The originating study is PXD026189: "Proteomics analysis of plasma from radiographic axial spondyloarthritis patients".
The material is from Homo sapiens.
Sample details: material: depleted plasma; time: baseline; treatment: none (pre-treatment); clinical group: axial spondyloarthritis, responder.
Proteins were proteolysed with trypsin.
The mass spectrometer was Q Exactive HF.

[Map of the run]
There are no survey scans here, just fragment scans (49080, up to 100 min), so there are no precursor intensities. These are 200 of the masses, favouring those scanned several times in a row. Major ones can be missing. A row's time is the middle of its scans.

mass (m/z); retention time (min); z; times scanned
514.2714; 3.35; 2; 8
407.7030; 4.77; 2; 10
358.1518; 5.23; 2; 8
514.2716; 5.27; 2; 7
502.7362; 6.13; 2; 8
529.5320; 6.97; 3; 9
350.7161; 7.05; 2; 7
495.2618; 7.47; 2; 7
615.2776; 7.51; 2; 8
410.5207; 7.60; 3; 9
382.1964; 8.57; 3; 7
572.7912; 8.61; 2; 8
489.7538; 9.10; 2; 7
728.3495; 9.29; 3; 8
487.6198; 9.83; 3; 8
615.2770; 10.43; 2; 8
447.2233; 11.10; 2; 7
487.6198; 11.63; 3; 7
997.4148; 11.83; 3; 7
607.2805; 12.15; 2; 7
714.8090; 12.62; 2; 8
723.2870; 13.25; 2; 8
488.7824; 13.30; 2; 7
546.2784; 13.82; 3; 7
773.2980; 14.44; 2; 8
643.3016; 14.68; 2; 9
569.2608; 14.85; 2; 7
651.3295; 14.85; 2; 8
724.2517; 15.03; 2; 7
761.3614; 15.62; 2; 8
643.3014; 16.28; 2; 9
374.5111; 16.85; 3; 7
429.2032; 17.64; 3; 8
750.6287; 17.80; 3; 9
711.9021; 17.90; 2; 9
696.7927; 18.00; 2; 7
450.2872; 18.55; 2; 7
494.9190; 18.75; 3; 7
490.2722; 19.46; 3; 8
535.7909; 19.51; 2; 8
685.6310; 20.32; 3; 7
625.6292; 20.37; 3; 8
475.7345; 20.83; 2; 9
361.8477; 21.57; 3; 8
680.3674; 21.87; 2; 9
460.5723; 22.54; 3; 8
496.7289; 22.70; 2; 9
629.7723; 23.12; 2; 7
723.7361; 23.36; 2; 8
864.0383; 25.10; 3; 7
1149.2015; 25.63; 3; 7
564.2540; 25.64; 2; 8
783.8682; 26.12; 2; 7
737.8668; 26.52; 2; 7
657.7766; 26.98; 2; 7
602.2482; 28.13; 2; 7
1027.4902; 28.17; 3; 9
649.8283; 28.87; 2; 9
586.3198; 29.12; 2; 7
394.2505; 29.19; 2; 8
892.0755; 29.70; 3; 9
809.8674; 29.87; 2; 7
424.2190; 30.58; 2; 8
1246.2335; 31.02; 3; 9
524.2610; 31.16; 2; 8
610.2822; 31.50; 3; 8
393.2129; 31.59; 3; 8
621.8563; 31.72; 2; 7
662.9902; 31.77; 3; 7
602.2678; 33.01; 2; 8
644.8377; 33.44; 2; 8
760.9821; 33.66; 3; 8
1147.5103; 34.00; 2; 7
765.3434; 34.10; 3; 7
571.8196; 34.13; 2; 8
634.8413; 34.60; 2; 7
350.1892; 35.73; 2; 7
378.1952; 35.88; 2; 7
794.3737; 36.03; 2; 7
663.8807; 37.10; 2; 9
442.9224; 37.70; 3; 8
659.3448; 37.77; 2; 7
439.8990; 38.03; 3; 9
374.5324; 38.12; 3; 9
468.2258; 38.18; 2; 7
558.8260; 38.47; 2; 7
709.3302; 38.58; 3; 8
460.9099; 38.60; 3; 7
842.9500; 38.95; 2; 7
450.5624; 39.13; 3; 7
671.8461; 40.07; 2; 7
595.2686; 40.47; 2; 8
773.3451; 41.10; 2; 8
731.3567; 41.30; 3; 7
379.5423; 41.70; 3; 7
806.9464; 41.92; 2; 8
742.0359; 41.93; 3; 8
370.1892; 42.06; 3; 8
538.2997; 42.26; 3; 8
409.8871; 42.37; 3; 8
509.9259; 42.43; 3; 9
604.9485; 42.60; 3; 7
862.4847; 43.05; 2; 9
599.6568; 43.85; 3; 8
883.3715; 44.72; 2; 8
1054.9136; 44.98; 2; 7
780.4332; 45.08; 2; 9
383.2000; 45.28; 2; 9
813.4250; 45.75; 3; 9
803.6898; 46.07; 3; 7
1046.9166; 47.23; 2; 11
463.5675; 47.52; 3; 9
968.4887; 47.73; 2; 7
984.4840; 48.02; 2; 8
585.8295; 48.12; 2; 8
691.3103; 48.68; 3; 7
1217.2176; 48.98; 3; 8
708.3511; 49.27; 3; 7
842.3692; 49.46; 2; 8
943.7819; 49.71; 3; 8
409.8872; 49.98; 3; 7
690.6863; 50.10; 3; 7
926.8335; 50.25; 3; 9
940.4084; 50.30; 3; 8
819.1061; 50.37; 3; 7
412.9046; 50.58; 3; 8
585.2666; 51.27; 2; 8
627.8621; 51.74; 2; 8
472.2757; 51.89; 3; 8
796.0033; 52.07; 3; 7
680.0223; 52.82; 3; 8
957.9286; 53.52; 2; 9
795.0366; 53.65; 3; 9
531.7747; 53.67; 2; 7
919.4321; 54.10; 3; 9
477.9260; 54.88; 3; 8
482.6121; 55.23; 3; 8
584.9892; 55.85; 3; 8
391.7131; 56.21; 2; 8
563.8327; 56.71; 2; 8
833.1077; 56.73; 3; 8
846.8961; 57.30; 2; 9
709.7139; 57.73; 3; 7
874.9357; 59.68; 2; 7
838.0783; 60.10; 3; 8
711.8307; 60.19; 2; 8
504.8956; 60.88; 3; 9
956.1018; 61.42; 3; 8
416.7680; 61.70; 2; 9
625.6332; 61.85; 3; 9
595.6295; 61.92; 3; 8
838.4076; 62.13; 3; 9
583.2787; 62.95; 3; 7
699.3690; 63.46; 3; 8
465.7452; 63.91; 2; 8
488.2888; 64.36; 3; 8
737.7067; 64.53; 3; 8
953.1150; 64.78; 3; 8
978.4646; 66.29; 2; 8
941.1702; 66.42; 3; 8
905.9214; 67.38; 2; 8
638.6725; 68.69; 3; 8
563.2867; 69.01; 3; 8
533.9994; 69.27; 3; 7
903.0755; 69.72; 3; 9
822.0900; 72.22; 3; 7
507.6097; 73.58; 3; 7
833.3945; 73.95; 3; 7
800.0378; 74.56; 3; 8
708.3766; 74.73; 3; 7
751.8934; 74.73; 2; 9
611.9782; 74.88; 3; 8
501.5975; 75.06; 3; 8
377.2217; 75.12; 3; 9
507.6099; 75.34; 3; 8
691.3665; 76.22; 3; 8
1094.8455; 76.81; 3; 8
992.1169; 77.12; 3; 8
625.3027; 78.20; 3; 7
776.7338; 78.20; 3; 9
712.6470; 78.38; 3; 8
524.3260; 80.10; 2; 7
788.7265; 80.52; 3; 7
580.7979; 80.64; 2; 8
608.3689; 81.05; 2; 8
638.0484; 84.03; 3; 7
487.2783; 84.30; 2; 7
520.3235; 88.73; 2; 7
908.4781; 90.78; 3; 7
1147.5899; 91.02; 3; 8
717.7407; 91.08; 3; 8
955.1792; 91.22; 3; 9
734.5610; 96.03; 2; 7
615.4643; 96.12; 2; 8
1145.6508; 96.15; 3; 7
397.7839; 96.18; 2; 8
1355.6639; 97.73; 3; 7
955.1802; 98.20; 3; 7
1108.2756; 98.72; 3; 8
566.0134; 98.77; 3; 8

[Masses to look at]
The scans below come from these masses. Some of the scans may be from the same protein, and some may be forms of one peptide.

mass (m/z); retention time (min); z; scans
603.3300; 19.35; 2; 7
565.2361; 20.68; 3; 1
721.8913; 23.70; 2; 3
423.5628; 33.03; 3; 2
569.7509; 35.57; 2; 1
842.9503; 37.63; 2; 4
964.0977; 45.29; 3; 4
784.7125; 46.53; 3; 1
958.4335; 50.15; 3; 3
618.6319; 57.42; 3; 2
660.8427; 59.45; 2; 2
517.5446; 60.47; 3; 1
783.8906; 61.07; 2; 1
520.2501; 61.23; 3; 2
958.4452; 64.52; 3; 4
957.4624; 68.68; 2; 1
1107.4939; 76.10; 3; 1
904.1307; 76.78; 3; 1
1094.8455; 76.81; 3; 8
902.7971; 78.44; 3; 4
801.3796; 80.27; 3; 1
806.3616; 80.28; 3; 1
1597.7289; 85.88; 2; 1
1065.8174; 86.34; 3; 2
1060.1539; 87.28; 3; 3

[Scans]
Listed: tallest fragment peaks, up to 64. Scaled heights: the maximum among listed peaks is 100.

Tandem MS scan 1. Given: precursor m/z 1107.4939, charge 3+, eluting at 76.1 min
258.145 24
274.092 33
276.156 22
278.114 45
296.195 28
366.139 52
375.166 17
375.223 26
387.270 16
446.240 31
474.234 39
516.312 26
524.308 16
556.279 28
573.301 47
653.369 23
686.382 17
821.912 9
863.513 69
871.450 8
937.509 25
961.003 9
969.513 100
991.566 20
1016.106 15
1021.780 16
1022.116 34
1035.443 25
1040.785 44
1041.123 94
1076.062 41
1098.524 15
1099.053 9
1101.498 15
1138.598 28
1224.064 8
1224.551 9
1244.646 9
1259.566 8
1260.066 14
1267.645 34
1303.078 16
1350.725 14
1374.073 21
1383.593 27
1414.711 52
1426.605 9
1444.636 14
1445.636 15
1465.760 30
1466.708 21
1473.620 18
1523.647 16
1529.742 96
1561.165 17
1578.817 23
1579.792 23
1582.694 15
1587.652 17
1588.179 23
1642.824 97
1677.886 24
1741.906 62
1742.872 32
Ranking:
#1 SLGPNSC[Carbamidomethyl]SANGPGLYLIHGPNLYC[Carbamidomethyl]YSDVEK and a calcium ion in place of two protons (+37.947 Da), position not fixed by the fragments (confidence 0.40)
Protein: Hemopexin (HPX, P02790), if the peptide is right
Peak labels: {"276.156": "y2", "375.223": "y3", "1224.064": "y21++", "1259.566": "y22++", "1303.078": "y23++", "1426.605": "y25++", "1021.780": "y27+++", "1040.785": "y28+++", "258.145": "b3", "556.279": "b6", "1473.620": "b27++", "1374.073": "y24-H2O++", "1523.647": "y27-NH3++", "1101.498": "precursor-H2O+++", "1022.116": "y27+++ M+1", "1041.123": "y28+++ M+1", "1260.066": "y22++ M+1"}

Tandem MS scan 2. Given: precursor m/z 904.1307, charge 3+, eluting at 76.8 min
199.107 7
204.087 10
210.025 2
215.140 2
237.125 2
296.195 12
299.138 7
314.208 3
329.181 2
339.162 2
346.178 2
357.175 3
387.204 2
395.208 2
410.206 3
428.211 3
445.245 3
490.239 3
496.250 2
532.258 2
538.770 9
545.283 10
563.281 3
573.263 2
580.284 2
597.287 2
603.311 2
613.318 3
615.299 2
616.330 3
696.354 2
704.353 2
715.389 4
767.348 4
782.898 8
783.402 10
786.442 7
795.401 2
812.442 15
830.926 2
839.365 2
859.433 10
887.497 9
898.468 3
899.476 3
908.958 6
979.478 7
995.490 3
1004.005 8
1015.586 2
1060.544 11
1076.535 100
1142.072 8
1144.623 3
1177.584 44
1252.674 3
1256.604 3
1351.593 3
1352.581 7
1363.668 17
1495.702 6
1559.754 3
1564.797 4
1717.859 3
Ranking:
#1 TPSAAYLW[Trp->Kynurenin]VGTGASEAEKTGAQELLR (confidence 0.90)
Protein: Gelsolin (GSN, P06396)
Peak labels: {"786.442": "y7", "887.497": "y8", "1015.586": "y9", "1144.623": "y10", "830.926": "y16++", "1717.859": "y17", "859.433": "y17++", "908.958": "y18++", "1004.005": "y19++", "1060.544": "y20++", "1142.072": "y21++", "1177.584": "y22++", "199.107": "b2", "357.175": "b4", "428.211": "b5", "704.353": "b7", "1495.702": "b15", "995.490": "y19-NH3++", "339.162": "b4-H2O", "410.206": "b5-H2O", "573.263": "b6-H2O", "329.181": "a4", "603.311": "int PSAAYL"}

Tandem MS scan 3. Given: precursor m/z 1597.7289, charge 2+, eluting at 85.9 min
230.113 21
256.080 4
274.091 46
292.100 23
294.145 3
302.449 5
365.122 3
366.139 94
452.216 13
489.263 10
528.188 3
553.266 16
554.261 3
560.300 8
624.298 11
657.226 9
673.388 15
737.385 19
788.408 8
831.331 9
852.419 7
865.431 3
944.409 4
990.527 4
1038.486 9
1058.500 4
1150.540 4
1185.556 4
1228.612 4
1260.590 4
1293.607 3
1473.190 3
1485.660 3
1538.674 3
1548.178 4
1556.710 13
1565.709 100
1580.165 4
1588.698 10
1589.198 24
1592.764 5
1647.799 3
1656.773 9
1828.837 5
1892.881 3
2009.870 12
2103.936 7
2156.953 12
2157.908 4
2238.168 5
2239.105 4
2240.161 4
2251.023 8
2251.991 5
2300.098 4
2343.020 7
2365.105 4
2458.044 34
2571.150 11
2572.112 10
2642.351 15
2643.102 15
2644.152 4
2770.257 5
Ranking:
#1 GEC[Carbamidomethyl]QAEGVLFFQGDREWFWDLATGTM[Oxidation]K (confidence 0.99)
Protein: Hemopexin (HPX, P02790)
Peak labels: {"294.145": "y2", "452.216": "y4", "553.266": "y5", "624.298": "y6", "737.385": "y7", "852.419": "y8", "1038.486": "y9", "1185.556": "y10", "1656.773": "y13", "1828.837": "y15", "2103.936": "y17", "2251.023": "y18", "1260.590": "y21++", "831.331": "b8", "944.409": "b9", "1538.674": "b14", "2009.870": "b17", "2156.953": "b18", "2343.020": "b19", "2458.044": "b20", "2571.150": "b21", "489.263": "y5-CH4SO", "560.300": "y6-CH4SO", "673.388": "y7-CH4SO", "788.408": "y8-CH4SO", "1892.881": "y16-CH4SO", "2300.098": "y19-CH4SO", "528.188": "b5-H2O", "657.226": "b6-H2O", "1565.709": "precursor-CH4SO++", "1588.698": "precursor-H2O++", "1589.198": "precursor-NH3++", "230.113": "int ATG"}

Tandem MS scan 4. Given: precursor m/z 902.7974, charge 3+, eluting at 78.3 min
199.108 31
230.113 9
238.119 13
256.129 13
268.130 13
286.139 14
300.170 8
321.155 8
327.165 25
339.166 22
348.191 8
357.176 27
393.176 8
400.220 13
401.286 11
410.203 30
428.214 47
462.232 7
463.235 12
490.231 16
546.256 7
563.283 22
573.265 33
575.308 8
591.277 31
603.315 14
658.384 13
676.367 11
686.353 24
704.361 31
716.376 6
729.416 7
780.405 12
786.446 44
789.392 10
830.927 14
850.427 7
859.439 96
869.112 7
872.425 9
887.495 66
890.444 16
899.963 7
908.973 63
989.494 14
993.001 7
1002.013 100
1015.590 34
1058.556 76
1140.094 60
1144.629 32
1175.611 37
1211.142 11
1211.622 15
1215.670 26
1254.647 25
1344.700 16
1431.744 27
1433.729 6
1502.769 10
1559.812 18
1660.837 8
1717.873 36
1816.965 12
Compared with scan 2, the neutral mass is about 4.00 Da lighter. Recurring here: that scan's y7, y8, y9, y10, y16++, y17, y17++ and y18++. Moved by the same mass, divided by the ion's charge: that scan's y19++ to 1002.013, y20++ to 1058.556, y21++ to 1140.094.
Ranking:
#1 TPSAAYLWVGTGASEAEKTGAQELLR (confidence 0.99)
Protein: Gelsolin (GSN, P06396)
Peak labels: {"401.286": "y3", "658.384": "y5", "729.416": "y6", "786.446": "y7", "887.495": "y8", "1015.590": "y9", "1144.629": "y10", "1215.670": "y11", "1344.700": "y12", "1431.744": "y13", "716.376": "y13++", "1502.769": "y14", "1559.812": "y15", "780.405": "y15++", "1660.837": "y16", "830.927": "y16++", "1717.873": "y17", "859.439": "y17++", "908.973": "y18++", "1002.013": "y19++", "1058.556": "y20++", "1140.094": "y21++", "1175.611": "y22++", "1254.647": "y24++", "869.112": "y25+++", "199.108": "b2", "286.139": "b3", "357.176": "b4", "428.214": "b5", "591.277": "b6", "704.361": "b7", "890.444": "b8", "850.427": "y17-H2O++", "899.963": "y18-H2O++", "993.001": "y19-H2O++", "268.130": "b3-H2O", "339.166": "b4-H2O", "410.203": "b5-H2O", "573.265": "b6-H2O", "686.353": "b7-H2O", "872.425": "b8-H2O", "400.220": "a5", "563.283": "a6", "676.367": "a7", "230.113": "int SAA", "238.119": "int PSA-H2O", "256.129": "int PSA", "300.170": "int LW", "327.165": "int PSAA", "348.191": "int AYL", "393.176": "int SAAY", "463.235": "int YLW", "490.231": "int PSAAY", "603.315": "int PSAAYL"}

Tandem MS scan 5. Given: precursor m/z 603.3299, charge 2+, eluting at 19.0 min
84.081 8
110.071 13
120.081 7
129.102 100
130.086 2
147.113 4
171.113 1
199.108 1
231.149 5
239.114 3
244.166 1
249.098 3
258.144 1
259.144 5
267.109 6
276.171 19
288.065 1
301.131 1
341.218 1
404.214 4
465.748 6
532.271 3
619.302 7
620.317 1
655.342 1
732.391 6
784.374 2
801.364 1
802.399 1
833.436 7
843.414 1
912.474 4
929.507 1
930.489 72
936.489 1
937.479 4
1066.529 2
Ranking: unknown

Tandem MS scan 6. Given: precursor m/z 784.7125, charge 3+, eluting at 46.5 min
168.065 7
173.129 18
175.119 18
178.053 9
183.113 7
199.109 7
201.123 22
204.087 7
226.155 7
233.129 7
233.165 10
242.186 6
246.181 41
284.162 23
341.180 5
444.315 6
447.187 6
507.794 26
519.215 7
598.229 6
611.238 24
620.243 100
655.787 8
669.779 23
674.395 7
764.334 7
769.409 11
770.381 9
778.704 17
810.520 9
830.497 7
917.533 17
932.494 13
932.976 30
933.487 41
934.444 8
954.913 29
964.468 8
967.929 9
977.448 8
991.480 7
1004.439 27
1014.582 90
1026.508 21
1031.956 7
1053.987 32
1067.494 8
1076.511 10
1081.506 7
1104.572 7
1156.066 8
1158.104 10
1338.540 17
Ranking:
#1 VTTVASHTSDSDVPSGVTEVVVK with a calcium ion in place of two protons (+37.947 Da) (unlocalised) (confidence 0.40)
Protein: Clusterin (CLU, P10909), if the peptide is right
Peak labels: {"246.181": "y2", "173.129": "y3++", "444.315": "y4", "674.395": "y6", "830.497": "y8", "917.533": "y9", "1014.582": "y10", "507.794": "y10++", "1076.511": "y21++", "201.123": "b2", "519.215": "b10++", "620.243": "b12++", "1338.540": "b13", "669.779": "b13++", "954.913": "b19++", "1004.439": "b20++", "1053.987": "b21++", "967.929": "y19-NH3++", "1067.494": "y21-H2O++", "183.113": "b2-H2O", "284.162": "b3-H2O", "611.238": "b12-H2O++", "778.704": "precursor-H2O+++", "341.180": "int VPSG"}

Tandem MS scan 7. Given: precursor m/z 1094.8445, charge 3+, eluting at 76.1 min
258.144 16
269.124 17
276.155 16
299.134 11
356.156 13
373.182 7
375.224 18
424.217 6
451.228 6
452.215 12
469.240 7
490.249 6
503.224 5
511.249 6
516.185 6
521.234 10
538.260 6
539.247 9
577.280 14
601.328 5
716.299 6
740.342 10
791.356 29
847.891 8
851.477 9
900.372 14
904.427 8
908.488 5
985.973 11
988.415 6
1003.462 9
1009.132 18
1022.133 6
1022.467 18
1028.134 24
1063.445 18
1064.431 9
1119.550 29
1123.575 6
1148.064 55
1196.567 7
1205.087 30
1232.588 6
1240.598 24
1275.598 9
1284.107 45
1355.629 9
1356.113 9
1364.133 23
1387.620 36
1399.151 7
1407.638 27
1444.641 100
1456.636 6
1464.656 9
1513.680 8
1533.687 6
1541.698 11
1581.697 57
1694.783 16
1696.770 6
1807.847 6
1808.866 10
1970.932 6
Ranking:
#1 SLGPNSC[Carbamidomethyl]SANGPGLYLIHGPNLYC[Carbamidomethyl]YSDVEK (confidence 0.99)
Protein: Hemopexin (HPX, P02790)
Peak labels: {"276.155": "y2", "375.224": "y3", "490.249": "y4", "577.280": "y5", "740.342": "y6", "900.372": "y7", "1063.445": "y8", "1387.620": "y11", "1444.641": "y12", "1581.697": "y13", "791.356": "y13++", "1694.783": "y14", "847.891": "y14++", "1807.847": "y15", "904.427": "y15++", "1970.932": "y16", "985.973": "y16++", "1119.550": "y19++", "1148.064": "y20++", "1205.087": "y21++", "1240.598": "y22++", "1284.107": "y23++", "1364.133": "y24++", "1407.638": "y25++", "1464.656": "y26++", "1009.132": "y27+++", "1541.698": "y28++", "1028.134": "y28+++", "258.144": "b3", "469.240": "b5", "716.299": "b7", "988.415": "b10", "1196.567": "y21-NH3++", "1275.598": "y23-NH3++", "1355.629": "y24-NH3++", "1399.151": "y25-NH3++", "451.228": "b5-H2O", "452.215": "b5-NH3", "538.260": "b6-H2O", "539.247": "b6-NH3", "269.124": "int GPN", "299.134": "int PNS", "356.156": "int GPNS", "1808.866": "y15 M+1"}

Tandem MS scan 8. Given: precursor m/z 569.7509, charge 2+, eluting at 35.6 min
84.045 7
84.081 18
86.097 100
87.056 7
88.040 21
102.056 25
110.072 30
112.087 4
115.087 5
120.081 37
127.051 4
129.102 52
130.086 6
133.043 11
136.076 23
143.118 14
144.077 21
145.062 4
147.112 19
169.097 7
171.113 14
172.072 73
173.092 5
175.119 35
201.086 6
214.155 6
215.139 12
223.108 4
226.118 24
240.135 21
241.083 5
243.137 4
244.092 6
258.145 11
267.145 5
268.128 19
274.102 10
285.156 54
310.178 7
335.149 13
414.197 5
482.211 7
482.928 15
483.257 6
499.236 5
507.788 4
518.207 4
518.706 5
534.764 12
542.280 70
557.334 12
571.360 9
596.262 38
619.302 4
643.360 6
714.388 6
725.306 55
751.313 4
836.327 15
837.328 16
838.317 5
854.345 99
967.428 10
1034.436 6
Ranking:
#1 NGLEENFC[Carbamidomethyl]R (confidence 0.99)
Protein: Hepatocyte growth factor-like protein (MST1, P26927) (or a close relative)
Peak labels: {"175.119": "y1", "335.149": "y2", "482.211": "y3", "596.262": "y4", "725.306": "y5", "854.345": "y6", "967.428": "y7", "172.072": "b2", "285.156": "b3", "414.197": "b4", "836.327": "y6-H2O", "837.328": "y6-NH3", "267.145": "b3-H2O", "268.128": "b3-NH3", "87.056": "a1", "144.077": "a2", "143.118": "int GL-CO", "171.113": "int GL", "244.092": "int EN", "84.045": "E-H2O immonium", "86.097": "L/I immonium", "102.056": "E immonium", "112.087": "R-NH3 immonium", "120.081": "F immonium", "133.043": "C(cam) immonium"}

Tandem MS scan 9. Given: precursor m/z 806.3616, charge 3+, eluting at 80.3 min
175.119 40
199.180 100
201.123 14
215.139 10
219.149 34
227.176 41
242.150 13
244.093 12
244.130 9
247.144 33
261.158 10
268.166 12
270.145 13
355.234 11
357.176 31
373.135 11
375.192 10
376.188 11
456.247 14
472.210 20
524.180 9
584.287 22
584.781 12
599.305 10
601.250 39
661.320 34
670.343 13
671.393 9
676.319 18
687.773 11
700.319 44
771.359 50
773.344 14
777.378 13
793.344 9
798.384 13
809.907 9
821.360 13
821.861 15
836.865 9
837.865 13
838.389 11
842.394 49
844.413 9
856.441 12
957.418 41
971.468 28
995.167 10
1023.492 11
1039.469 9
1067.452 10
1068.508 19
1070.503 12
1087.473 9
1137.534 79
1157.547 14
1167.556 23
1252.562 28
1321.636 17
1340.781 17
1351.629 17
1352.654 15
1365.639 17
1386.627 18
Ranking:
#1 LLQDEFPGIPSPLDAAVEC[Carbamidomethyl]HR plus an iron(III) ion in place of three protons (+52.911 Da), site not determined (confidence 0.90)
Protein: Hemopexin (HPX, P02790)
Peak labels: {"175.119": "y1", "472.210": "y3", "601.250": "y4", "700.319": "y5", "771.359": "y6", "842.394": "y7", "957.418": "y8", "1070.503": "y9", "1167.556": "y10", "584.287": "y10++", "1351.629": "y12", "676.319": "y12++", "809.907": "y15++", "227.176": "b2", "355.234": "b3", "199.180": "a2", "242.150": "int LQ", "244.093": "int QD", "268.166": "int PGI", "357.176": "int LQD"}

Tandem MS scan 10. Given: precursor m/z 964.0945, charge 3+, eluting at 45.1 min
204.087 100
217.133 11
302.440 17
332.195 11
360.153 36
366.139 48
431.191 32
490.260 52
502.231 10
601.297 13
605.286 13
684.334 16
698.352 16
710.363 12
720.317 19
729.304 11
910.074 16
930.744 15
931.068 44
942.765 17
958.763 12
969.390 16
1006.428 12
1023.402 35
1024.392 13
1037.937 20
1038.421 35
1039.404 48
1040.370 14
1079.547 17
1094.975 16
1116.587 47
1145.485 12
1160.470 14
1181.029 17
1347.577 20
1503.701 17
Ranking:
#1 VPFDAATLHTSTAM[Oxidation]AAQ[Deamidated]HGMDDDGTGQK (confidence 0.70)
Protein: Gelsolin (GSN, P06396), if the peptide is right
Peak labels: {"332.195": "y3", "490.260": "y5", "605.286": "y6", "720.317": "y7", "1023.402": "y10", "1160.470": "y11", "1038.421": "y20++", "1094.975": "y21++", "1145.485": "y22++", "1181.029": "y23++", "1347.577": "y26++", "931.068": "y27+++", "601.297": "b6", "1006.428": "y20-CH4SO++", "684.334": "b7-H2O", "942.765": "precursor-CH4SO+++", "360.153": "int PFD", "431.191": "int PFDA", "502.231": "int PFDAA"}

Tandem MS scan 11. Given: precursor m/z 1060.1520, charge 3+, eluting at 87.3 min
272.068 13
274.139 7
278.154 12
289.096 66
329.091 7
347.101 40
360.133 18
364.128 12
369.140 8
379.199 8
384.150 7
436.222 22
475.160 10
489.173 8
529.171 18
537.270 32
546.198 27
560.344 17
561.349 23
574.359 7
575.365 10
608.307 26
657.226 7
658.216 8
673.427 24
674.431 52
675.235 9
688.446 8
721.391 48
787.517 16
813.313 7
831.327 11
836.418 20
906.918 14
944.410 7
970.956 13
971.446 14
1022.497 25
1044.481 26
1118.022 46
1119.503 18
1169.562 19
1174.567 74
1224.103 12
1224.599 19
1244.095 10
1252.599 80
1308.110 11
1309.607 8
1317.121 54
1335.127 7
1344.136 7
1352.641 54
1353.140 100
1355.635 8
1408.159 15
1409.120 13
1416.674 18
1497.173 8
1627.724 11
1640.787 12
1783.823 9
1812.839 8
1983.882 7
Relative to scan 3, this peptide measures about 16.01 Da lighter. Recurring here: scan 3's b8 and b9. Moved by the same mass: that scan's y5 to 537.270, y7 to 721.391, y8 to 836.418, y9 to 1022.497, y10 to 1169.562.
Ranking:
#1 GEC[Carbamidomethyl]QAEGVLFFQGDREWFWDLATGTMK (confidence 0.99)
Protein: Hemopexin (HPX, P02790)
Peak labels: {"278.154": "y2", "379.199": "y3", "436.222": "y4", "537.270": "y5", "608.307": "y6", "721.391": "y7", "836.418": "y8", "1022.497": "y9", "1169.562": "y10", "1355.635": "y11", "1640.787": "y13", "1812.839": "y15", "906.918": "y15++", "970.956": "y16++", "1044.481": "y17++", "1118.022": "y18++", "1174.567": "y19++", "1224.103": "y20++", "1252.599": "y21++", "1317.121": "y22++", "1352.641": "y23++", "1416.674": "y24++", "347.101": "b3", "475.160": "b4", "546.198": "b5", "675.235": "b6", "831.327": "b8", "944.410": "b9", "1244.095": "y21-NH3++", "1308.110": "y22-H2O++", "1344.136": "y23-NH3++", "1408.159": "y24-NH3++", "329.091": "b3-H2O", "529.171": "b5-NH3", "657.226": "b6-H2O", "658.216": "b6-NH3", "813.313": "b8-H2O", "289.096": "int C[Carbamidomethyl]Q", "360.133": "int C[Carbamidomethyl]QA", "489.173": "int EC[Carbamidomethyl]QA", "1224.599": "y20++ M+1", "1353.140": "y23++ M+1"}

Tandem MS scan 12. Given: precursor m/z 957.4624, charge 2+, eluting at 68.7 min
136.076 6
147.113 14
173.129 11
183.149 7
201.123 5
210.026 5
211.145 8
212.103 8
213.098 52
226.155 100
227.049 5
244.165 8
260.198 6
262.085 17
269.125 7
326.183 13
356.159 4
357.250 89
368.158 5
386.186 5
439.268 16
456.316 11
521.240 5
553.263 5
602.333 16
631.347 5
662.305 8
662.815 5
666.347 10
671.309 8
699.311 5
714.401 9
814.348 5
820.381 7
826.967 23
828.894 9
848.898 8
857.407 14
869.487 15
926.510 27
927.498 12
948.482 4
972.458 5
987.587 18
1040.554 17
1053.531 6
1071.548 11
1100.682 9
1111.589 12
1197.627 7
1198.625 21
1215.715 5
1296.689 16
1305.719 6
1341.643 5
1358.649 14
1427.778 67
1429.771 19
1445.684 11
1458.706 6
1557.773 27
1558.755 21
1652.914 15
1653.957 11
Relative to scan 7, this peptide measures about 1368.60 Da lighter. Shifted by that mass, divided by the ion's charge: scan 7's y13 to 213.098 (y2 here), y14 to 326.183 (y3 here), y16 to 602.333 (y5 here), y28++ to 857.407 (y17++ here).
Ranking:
#1 SLGPNSC[Carbamidomethyl]SANGPGLYLIHG (confidence 0.99)
Protein: Hemopexin (HPX, P02790)
Peak labels: {"213.098": "y2", "326.183": "y3", "439.268": "y4", "602.333": "y5", "869.487": "y8", "926.510": "y9", "1040.554": "y10", "1111.589": "y11", "1198.625": "y12", "1358.649": "y13", "1445.684": "y14", "828.894": "y16++", "857.407": "y17++", "201.123": "b2", "820.381": "y16-NH3++", "848.898": "y17-NH3++", "173.129": "a2", "212.103": "int GPG", "269.125": "int GPN", "356.159": "int GPNS", "136.076": "Y immonium"}

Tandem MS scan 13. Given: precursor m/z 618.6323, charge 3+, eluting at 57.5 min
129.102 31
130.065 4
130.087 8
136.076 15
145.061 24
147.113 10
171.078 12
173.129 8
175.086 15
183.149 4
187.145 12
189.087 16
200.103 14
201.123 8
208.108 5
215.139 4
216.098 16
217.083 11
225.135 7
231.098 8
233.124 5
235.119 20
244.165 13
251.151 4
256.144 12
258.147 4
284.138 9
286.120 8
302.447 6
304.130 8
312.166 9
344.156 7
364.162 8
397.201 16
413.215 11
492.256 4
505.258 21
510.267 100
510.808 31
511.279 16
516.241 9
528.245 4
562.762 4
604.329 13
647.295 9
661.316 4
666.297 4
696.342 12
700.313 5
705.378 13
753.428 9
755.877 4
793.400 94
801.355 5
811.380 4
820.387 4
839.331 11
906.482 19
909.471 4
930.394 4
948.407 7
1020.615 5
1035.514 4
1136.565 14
Ranking:
#1 SGAQATW[Oxidation]TELPWPHEK (confidence 0.90)
Protein: Hemopexin (HPX, P02790)
Peak labels: {"147.113": "y1", "413.215": "y3", "510.267": "y4", "696.342": "y5", "793.400": "y6", "397.201": "y6++", "906.482": "y7", "1035.514": "y8", "1136.565": "y9", "755.877": "y12++", "145.061": "b2", "216.098": "b3", "344.156": "b4", "516.241": "b6", "948.407": "b9", "129.102": "y1-H2O", "130.087": "y1-NH3", "258.147": "y2-H2O", "492.256": "y4-H2O", "661.316": "y10-NH3++", "811.380": "y13-NH3++", "801.355": "b8-H2O", "930.394": "b9-H2O", "200.103": "int AQ", "231.098": "int TE", "235.119": "int PH", "256.144": "int PW-CO", "284.138": "int PW", "286.120": "int TW[Oxidation]-H2O", "304.130": "int TW[Oxidation]", "364.162": "int PHE", "647.295": "int PWPHE"}

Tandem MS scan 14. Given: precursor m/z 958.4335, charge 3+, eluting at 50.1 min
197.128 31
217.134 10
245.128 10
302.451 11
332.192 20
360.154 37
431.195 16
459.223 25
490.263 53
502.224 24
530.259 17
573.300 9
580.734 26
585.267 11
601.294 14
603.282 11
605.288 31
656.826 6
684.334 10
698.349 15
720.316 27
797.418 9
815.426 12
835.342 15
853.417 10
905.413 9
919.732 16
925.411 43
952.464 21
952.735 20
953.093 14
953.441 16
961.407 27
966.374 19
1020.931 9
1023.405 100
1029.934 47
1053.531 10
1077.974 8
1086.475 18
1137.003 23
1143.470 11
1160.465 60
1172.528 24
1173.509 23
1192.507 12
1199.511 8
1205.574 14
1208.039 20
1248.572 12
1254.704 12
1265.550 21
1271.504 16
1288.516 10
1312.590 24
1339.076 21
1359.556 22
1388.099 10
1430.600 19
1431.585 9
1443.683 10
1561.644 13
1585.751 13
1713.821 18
Ranking:
#1 VPFDAATLHTSTAMAAQHGMDDDGTGQK (confidence 0.99)
Protein: Gelsolin (GSN, P06396)
Peak labels: {"332.192": "y3", "490.263": "y5", "605.288": "y6", "720.316": "y7", "835.342": "y8", "966.374": "y9", "1023.405": "y10", "1160.465": "y11", "580.734": "y11++", "1288.516": "y12", "1359.556": "y13", "1430.600": "y14", "1561.644": "y15", "961.407": "y19++", "1029.934": "y20++", "1086.475": "y21++", "1137.003": "y22++", "1172.528": "y23++", "1208.039": "y24++", "1265.550": "y25++", "1339.076": "y26++", "925.411": "y27+++", "197.128": "b2", "459.223": "b4", "530.259": "b5", "601.294": "b6", "815.426": "b8", "1053.531": "b10", "656.826": "b13++", "1443.683": "b14", "1585.751": "b16", "1713.821": "b17", "1192.507": "b23++", "1271.504": "y12-NH3", "1020.931": "y20-H2O++", "1077.974": "y21-NH3++", "1199.511": "y24-NH3++", "684.334": "b7-H2O", "797.418": "b8-H2O", "573.300": "a6", "217.134": "int PF-CO", "245.128": "int PF", "360.154": "int PFD", "431.195": "int PFDA"}

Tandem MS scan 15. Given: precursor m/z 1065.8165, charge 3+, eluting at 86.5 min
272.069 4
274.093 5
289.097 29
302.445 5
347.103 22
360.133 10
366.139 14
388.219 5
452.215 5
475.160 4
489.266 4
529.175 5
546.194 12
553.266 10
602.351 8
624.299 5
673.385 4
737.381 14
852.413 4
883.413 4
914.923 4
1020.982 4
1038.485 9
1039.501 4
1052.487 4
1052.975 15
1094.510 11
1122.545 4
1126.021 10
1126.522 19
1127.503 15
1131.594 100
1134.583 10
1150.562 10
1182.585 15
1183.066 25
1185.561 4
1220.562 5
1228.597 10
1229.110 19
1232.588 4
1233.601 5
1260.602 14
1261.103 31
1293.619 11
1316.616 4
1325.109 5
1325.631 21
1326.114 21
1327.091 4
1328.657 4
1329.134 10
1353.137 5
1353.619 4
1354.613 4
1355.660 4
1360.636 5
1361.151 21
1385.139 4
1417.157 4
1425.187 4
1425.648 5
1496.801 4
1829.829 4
Relative to scan 3, this peptide measures about 0.98 Da heavier. The peaks in common include scan 3's y4, y5, y6, y7, y8, y9 and y10. Moved by the same mass, divided by the ion's charge: that scan's y21++ to 1261.103.
Ranking:
#1 GEC[Carbamidomethyl]QAEGVLFFQ[Deamidated]GDREWFWDLATGTM[Oxidation]K (confidence 0.65)
#2 GEC[Carbamidomethyl]QAEGVLFFQGDREWFWDLATGTM[Oxidation]K picked at isotope +1 (confidence 0.30)
Protein: Hemopexin (HPX, P02790)
Peak labels, assuming the first: {"452.215": "y4", "553.266": "y5", "624.299": "y6", "737.381": "y7", "852.413": "y8", "1038.485": "y9", "1185.561": "y10", "914.923": "y15++", "1052.975": "y17++", "1126.522": "y18++", "1183.066": "y19++", "1232.588": "y20++", "1261.103": "y21++", "1325.631": "y22++", "1361.151": "y23++", "1425.187": "y24++", "347.103": "b3", "475.160": "b4", "546.194": "b5", "388.219": "y4-CH4SO", "489.266": "y5-CH4SO", "673.385": "y7-CH4SO", "1353.619": "y11-H2O", "1354.613": "y11-NH3", "1020.982": "y17-CH4SO++", "1094.510": "y18-CH4SO++", "1293.619": "y22-CH4SO++", "1316.616": "y22-H2O++", "1329.134": "y23-CH4SO++", "529.175": "b5-NH3", "1220.562": "b11-H2O", "360.133": "int C[Carbamidomethyl]QA"}

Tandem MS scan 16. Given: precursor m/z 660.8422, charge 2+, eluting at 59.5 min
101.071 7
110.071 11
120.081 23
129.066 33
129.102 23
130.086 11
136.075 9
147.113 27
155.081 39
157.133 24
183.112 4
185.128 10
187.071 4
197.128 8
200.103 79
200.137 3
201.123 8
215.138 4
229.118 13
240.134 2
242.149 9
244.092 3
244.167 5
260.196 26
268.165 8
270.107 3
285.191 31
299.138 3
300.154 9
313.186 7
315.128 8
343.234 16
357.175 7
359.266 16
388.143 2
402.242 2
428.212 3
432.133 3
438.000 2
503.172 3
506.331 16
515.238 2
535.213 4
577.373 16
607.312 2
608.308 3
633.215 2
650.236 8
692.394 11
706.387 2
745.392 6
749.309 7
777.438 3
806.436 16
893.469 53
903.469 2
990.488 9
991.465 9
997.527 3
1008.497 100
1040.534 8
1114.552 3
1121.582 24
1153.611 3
Ranking:
#1 AGALN[Deamidated]SNDAFVLK (confidence 0.99)
Protein: Gelsolin (GSN, P06396)
Peak labels: {"147.113": "y1", "260.196": "y2", "359.266": "y3", "506.331": "y4", "577.373": "y5", "692.394": "y6", "806.436": "y7", "893.469": "y8", "1008.497": "y9", "1121.582": "y10", "129.066": "b2", "200.103": "b3", "313.186": "b4", "428.212": "b5", "129.102": "y1-H2O", "130.086": "y1-NH3", "990.488": "y9-H2O", "991.465": "y9-NH3", "101.071": "a2", "285.191": "a4", "157.133": "int AL-CO", "185.128": "int AL", "187.071": "int DA", "201.123": "int LN[Deamidated]-CO", "229.118": "int LN[Deamidated]", "242.149": "int GAL", "300.154": "int ALN[Deamidated]", "357.175": "int GALN[Deamidated]", "388.143": "int SNDA", "432.133": "int N[Deamidated]SND", "120.081": "F immonium"}

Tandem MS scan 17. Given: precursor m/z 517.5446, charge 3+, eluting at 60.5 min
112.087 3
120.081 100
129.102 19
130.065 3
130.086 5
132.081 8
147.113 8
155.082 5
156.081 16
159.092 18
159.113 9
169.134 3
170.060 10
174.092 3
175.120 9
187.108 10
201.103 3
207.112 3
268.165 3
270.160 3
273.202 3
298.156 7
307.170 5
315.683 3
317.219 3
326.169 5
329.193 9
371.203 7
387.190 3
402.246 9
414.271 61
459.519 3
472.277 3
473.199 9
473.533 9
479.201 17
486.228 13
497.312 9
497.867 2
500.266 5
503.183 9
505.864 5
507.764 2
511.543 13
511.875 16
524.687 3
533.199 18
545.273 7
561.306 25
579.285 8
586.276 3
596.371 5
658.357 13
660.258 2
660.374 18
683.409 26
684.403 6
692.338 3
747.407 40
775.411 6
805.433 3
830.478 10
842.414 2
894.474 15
Ranking: no peptide assigned

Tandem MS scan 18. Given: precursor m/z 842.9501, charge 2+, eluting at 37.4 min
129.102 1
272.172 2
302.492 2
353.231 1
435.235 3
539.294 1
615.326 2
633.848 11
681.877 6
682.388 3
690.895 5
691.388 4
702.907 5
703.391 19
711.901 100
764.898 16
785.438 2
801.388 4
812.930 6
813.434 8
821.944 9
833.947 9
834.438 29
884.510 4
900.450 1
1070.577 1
Ranking:
#1 FDPVRGEVPPRYPR (confidence 0.90)
Protein: Hemopexin (HPX, P02790)
Peak labels: {"272.172": "y2", "435.235": "y3", "785.438": "y6", "884.510": "y7", "1070.577": "y9", "711.901": "y12++", "615.326": "b5", "801.388": "b7", "900.450": "b8", "703.391": "y12-NH3++", "833.947": "precursor-H2O++", "834.438": "precursor-NH3++", "353.231": "int PVR", "539.294": "int PVRGE"}

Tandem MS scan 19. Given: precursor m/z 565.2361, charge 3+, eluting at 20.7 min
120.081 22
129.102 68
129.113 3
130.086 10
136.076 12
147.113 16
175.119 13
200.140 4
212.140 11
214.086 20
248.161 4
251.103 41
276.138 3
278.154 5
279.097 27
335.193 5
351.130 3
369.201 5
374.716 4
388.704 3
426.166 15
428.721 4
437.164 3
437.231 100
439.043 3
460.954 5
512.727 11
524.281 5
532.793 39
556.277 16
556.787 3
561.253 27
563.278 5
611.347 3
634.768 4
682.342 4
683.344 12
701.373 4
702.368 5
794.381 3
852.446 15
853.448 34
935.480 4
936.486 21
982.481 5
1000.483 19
Ranking:
#1 DYFM[Oxidation]PC[Trioxidation]PGRGHGHR (confidence 0.90)
Protein: Hemopexin (HPX, P02790)
Peak labels: {"175.119": "y1", "369.201": "y3", "563.278": "y5", "388.704": "y7++", "437.231": "y8++", "512.727": "y9++", "561.253": "y10++", "634.768": "y11++", "279.097": "b2", "426.166": "b3", "428.721": "y8-NH3++", "251.103": "a2", "120.081": "F immonium", "129.113": "R immonium", "136.076": "Y immonium"}

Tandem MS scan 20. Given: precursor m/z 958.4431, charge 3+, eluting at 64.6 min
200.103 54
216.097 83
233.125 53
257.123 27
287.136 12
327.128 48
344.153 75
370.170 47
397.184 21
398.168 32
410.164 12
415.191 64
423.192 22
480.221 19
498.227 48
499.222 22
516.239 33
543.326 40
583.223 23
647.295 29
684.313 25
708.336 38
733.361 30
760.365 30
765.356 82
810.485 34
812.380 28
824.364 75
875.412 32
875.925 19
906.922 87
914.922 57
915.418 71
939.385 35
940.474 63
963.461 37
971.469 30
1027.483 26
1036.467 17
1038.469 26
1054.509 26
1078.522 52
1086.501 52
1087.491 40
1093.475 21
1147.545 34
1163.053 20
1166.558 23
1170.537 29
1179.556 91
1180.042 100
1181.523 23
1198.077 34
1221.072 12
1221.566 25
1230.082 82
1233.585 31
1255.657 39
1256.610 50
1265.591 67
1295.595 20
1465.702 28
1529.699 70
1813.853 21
Compared with scan 13, this peptide measures about 1019.43 Da heavier. The peaks in common include that scan's b3, b4 and b6. Shifted by that mass, divided by the ion's charge: that scan's y1 to 1166.558 (y10 here), y4 to 1529.699 (y13 here), y12++ to 1265.591 (y21++ here).
Ranking:
#1 SGAQATWTELPW[Oxidation]PHEKVDGALC[Carbamidomethyl]M[Oxidation]EK (confidence 0.70)
#2 SGAQATWTELP[Oxidation]WPHEKVDGALC[Carbamidomethyl]M[Oxidation]EK (confidence 0.05)
Protein: Hemopexin (HPX, P02790), if the peptide is right
Peak labels, assuming the first: {"423.192": "y3", "583.223": "y4", "824.364": "y7", "939.385": "y8", "1038.469": "y9", "1166.558": "y10", "1295.595": "y11", "1529.699": "y13", "765.356": "y13++", "914.922": "y15++", "971.469": "y16++", "1086.501": "y18++", "1179.556": "y19++", "1230.082": "y20++", "1265.591": "y21++", "216.097": "b3", "344.153": "b4", "415.191": "b5", "516.239": "b6", "760.365": "y7-CH4SO", "1465.702": "y13-CH4SO", "733.361": "y13-CH4SO++", "1054.509": "y18-CH4SO++", "1147.545": "y19-CH4SO++", "1170.537": "y19-H2O++", "1198.077": "y20-CH4SO++", "1221.072": "y20-H2O++", "1221.566": "y20-NH3++", "1233.585": "y21-CH4SO++", "1256.610": "y21-H2O++", "327.128": "b4-NH3", "397.184": "b5-H2O", "398.168": "b5-NH3", "498.227": "b6-H2O", "499.222": "b6-NH3", "684.313": "b7-H2O", "1027.483": "b10-H2O", "200.103": "int AQ", "257.123": "int GAQ", "915.418": "y15++ M+1"}

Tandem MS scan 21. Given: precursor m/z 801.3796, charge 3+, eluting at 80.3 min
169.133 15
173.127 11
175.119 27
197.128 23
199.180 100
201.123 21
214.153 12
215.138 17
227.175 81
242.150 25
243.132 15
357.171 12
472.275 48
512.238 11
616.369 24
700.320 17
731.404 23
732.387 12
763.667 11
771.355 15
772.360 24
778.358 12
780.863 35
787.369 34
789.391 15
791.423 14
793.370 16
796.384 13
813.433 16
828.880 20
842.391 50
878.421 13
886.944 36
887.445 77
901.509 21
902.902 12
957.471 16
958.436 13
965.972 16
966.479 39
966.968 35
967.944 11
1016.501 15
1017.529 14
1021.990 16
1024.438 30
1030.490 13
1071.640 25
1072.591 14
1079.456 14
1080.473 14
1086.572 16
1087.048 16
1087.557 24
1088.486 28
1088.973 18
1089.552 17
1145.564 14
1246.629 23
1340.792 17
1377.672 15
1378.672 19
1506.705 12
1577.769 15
Ranking:
#1 LLQDEFPGIPSPLDAAVEC[Carbamidomethyl]HR with a potassium ion in place of a proton (+37.956 Da) (unlocalised) (confidence 0.40)
Protein: Hemopexin (HPX, P02790), if the peptide is right
Peak labels: {"175.119": "y1", "700.320": "y5", "771.355": "y6", "842.391": "y7", "828.880": "y15++", "1024.438": "y18++", "1088.486": "y19++", "227.175": "b2", "199.180": "a2", "242.150": "int AAV"}

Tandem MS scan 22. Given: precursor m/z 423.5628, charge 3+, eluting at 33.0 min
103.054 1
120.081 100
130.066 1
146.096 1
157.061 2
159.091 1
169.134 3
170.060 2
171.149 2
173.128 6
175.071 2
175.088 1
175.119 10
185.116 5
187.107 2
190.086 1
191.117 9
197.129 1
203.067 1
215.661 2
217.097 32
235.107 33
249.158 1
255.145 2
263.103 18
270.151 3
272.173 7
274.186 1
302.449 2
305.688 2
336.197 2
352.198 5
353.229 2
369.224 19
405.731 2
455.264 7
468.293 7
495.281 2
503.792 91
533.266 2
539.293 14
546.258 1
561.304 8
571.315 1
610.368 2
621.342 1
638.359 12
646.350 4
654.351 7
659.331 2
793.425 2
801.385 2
Compared with scan 18, the neutral mass is about 416.22 Da lighter. Recurring here: scan 18's b7 and y2. Moved by the same mass, divided by the ion's charge: scan 18's y6 to 369.224 (y3 here), y7 to 468.293 (y4 here), y9 to 654.351 (y6 here), y12++ to 503.792 (y9++ here).
Ranking:
#1 FDPVRGEVPPR (confidence 0.99)
Protein: Hemopexin (HPX, P02790)
Peak labels: {"175.119": "y1", "272.173": "y2", "369.224": "y3", "185.116": "y3++", "468.293": "y4", "654.351": "y6", "405.731": "y7++", "455.264": "y8++", "503.792": "y9++", "336.197": "y9+++", "561.304": "y10++", "263.103": "b2", "801.385": "b7", "255.145": "y2-NH3", "352.198": "y3-NH3", "793.425": "y7-NH3", "495.281": "y9-NH3++", "235.107": "a2", "169.134": "int PV-CO", "197.129": "int PV", "353.229": "int PVR", "539.293": "int PVRGE", "638.359": "int PVRGEV", "120.081": "F immonium"}

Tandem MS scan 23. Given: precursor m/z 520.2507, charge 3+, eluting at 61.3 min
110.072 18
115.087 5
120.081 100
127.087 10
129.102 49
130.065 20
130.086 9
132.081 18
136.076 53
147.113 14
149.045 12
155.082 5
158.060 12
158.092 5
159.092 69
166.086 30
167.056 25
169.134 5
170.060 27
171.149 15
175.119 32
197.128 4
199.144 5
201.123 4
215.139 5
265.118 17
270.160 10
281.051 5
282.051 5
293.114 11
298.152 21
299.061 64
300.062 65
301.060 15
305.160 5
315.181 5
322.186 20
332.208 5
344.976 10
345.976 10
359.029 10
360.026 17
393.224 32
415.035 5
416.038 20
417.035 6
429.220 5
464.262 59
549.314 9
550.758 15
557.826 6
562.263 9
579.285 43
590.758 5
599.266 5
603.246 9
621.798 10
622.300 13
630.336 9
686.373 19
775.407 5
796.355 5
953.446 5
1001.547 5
Ranking:
#1 WKNFPSPVDAAFR + an aluminium ion in place of three protons (+23.958 Da) (site open) (confidence 0.90)
Protein: Hemopexin (HPX, P02790)
Peak labels: {"175.119": "y1", "322.186": "y2", "393.224": "y3", "464.262": "y4", "603.246": "y5", "315.181": "b2", "158.092": "b2++", "429.220": "b3", "305.160": "y2-NH3", "298.152": "b2-NH3", "120.081": "F immonium", "159.092": "W immonium"}

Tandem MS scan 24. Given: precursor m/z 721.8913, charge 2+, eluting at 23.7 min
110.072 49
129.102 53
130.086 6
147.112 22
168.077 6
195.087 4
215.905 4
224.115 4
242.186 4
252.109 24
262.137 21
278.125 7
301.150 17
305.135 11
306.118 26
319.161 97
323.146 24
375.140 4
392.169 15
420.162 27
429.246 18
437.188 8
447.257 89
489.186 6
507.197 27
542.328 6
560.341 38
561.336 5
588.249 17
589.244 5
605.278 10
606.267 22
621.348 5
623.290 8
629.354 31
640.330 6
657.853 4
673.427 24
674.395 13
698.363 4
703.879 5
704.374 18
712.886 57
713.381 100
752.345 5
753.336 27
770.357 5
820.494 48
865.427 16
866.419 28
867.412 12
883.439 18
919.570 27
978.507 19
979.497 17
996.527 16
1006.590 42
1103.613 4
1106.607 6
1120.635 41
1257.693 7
Ranking:
#1 QGHNSVFLIKGDK (confidence 0.99)
Protein: Hemopexin (HPX, P02790)
Peak labels: {"147.112": "y1", "262.137": "y2", "319.161": "y3", "447.257": "y4", "560.341": "y5", "673.427": "y6", "820.494": "y7", "919.570": "y8", "1006.590": "y9", "1120.635": "y10", "1257.693": "y11", "629.354": "y11++", "657.853": "y12++", "323.146": "b3", "437.188": "b4", "623.290": "b6", "770.357": "b7", "883.439": "b8", "996.527": "b9", "129.102": "y1-H2O", "130.086": "y1-NH3", "301.150": "y3-H2O", "429.246": "y4-H2O", "542.328": "y5-H2O", "1103.613": "y10-NH3", "168.077": "b2-H2O", "305.135": "b3-H2O", "306.118": "b3-NH3", "420.162": "b4-NH3", "507.197": "b5-NH3", "605.278": "b6-H2O", "606.267": "b6-NH3", "752.345": "b7-H2O", "753.336": "b7-NH3", "865.427": "b8-H2O", "866.419": "b8-NH3", "978.507": "b9-H2O", "979.497": "b9-NH3", "1106.607": "b10-H2O", "640.330": "b12-NH3++", "712.886": "precursor-H2O++", "713.381": "precursor-NH3++", "195.087": "int GH", "224.115": "int HN-CO", "242.186": "int IK", "252.109": "int HN", "110.072": "H immonium"}

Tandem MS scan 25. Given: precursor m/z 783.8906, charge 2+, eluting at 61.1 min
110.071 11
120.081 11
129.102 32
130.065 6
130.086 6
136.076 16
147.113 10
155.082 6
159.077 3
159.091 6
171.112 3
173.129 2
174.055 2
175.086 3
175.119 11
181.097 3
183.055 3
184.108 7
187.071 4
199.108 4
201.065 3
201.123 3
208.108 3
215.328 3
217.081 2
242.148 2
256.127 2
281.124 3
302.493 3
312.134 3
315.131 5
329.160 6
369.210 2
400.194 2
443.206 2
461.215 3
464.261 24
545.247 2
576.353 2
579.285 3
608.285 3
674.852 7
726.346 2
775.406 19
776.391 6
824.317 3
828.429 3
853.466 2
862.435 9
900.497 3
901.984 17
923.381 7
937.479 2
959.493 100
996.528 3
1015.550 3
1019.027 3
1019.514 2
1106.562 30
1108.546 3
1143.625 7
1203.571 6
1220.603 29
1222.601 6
Ranking:
#1 W[Dioxidation]KNFPSPVDAAFR (confidence 0.90)
Protein: Hemopexin (HPX, P02790)
Peak labels: {"175.119": "y1", "464.261": "y4", "579.285": "y5", "775.406": "y7", "862.435": "y8", "959.493": "y9", "1106.562": "y10", "1220.603": "y11", "674.852": "y12++", "461.215": "b3", "608.285": "b4", "1203.571": "y11-NH3", "329.160": "b2-H2O", "443.206": "b3-H2O", "159.077": "int DA-CO", "187.071": "int DA", "120.081": "F immonium", "159.091": "W immonium"}

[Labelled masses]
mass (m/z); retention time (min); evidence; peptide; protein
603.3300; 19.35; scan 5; unknown; -
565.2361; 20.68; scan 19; DYFM[Oxidation]PC[Trioxidation]PGRGHGHR; HPX
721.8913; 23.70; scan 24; QGHNSVFLIKGDK; HPX
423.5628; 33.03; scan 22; FDPVRGEVPPR; HPX
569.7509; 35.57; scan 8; NGLEENFC[Carbamidomethyl]R; MST1 (or a close relative)
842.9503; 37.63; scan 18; FDPVRGEVPPRYPR; HPX
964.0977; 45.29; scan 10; VPFDAATLHTSTAM[Oxidation]AAQ[Deamidated]HGMDDDGTGQK (uncertain); GSN, if the peptide is right
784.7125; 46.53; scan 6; VTTVASHTSDSDVPSGVTEVVVK plus a calcium ion in place of two protons (+37.947 Da), site not determined (only a guess); CLU, if the peptide is right
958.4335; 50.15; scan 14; VPFDAATLHTSTAMAAQHGMDDDGTGQK; GSN
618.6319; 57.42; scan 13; SGAQATW[Oxidation]TELPWPHEK; HPX
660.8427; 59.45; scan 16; AGALN[Deamidated]SNDAFVLK; GSN
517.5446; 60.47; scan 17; unknown; -
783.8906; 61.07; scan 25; W[Dioxidation]KNFPSPVDAAFR; HPX
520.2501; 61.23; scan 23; WKNFPSPVDAAFR + an aluminium ion in place of three protons (+23.958 Da) (site open); HPX
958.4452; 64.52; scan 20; SGAQATWTELPW[Oxidation]PHEKVDGALC[Carbamidomethyl]M[Oxidation]EK (uncertain); HPX, if the peptide is right
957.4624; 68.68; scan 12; SLGPNSC[Carbamidomethyl]SANGPGLYLIHG; HPX
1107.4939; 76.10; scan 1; SLGPNSC[Carbamidomethyl]SANGPGLYLIHGPNLYC[Carbamidomethyl]YSDVEK with a calcium ion in place of two protons (+37.947 Da); the site is not settled (only a guess); HPX, if the peptide is right
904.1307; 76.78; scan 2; TPSAAYLW[Trp->Kynurenin]VGTGASEAEKTGAQELLR; GSN
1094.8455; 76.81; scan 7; SLGPNSC[Carbamidomethyl]SANGPGLYLIHGPNLYC[Carbamidomethyl]YSDVEK; HPX
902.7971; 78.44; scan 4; TPSAAYLWVGTGASEAEKTGAQELLR; GSN
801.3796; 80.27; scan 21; LLQDEFPGIPSPLDAAVEC[Carbamidomethyl]HR + a potassium ion in place of a proton (+37.956 Da) (site open) (only a guess); HPX, if the peptide is right
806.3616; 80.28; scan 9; LLQDEFPGIPSPLDAAVEC[Carbamidomethyl]HR, carrying an iron(III) ion in place of three protons (+52.911 Da) at an undetermined site; HPX
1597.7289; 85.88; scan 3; GEC[Carbamidomethyl]QAEGVLFFQGDREWFWDLATGTM[Oxidation]K; HPX
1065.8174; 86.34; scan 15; GEC[Carbamidomethyl]QAEGVLFFQ[Deamidated]GDREWFWDLATGTM[Oxidation]K (uncertain); HPX
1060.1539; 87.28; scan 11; GEC[Carbamidomethyl]QAEGVLFFQGDREWFWDLATGTMK; HPX

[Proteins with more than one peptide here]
- Scans 2, 4, 14 and 16: 3 peptides of Gelsolin (GSN, P06396). These scans cover residues 420-447 and 585-623 of its 782 residues. Scan 10 may belong here too.
- Scans 3, 7, 9, 11, 12, 13, 15, 18, 19, 22, 23, 24 and 25: 10 peptides of Hemopexin (HPX, P02790). These scans cover residues 90-115, 131-178, 209-222, 226-239, 387-402 and 412-441 of its 462 residues. Scans 1, 20 and 21 may belong here too.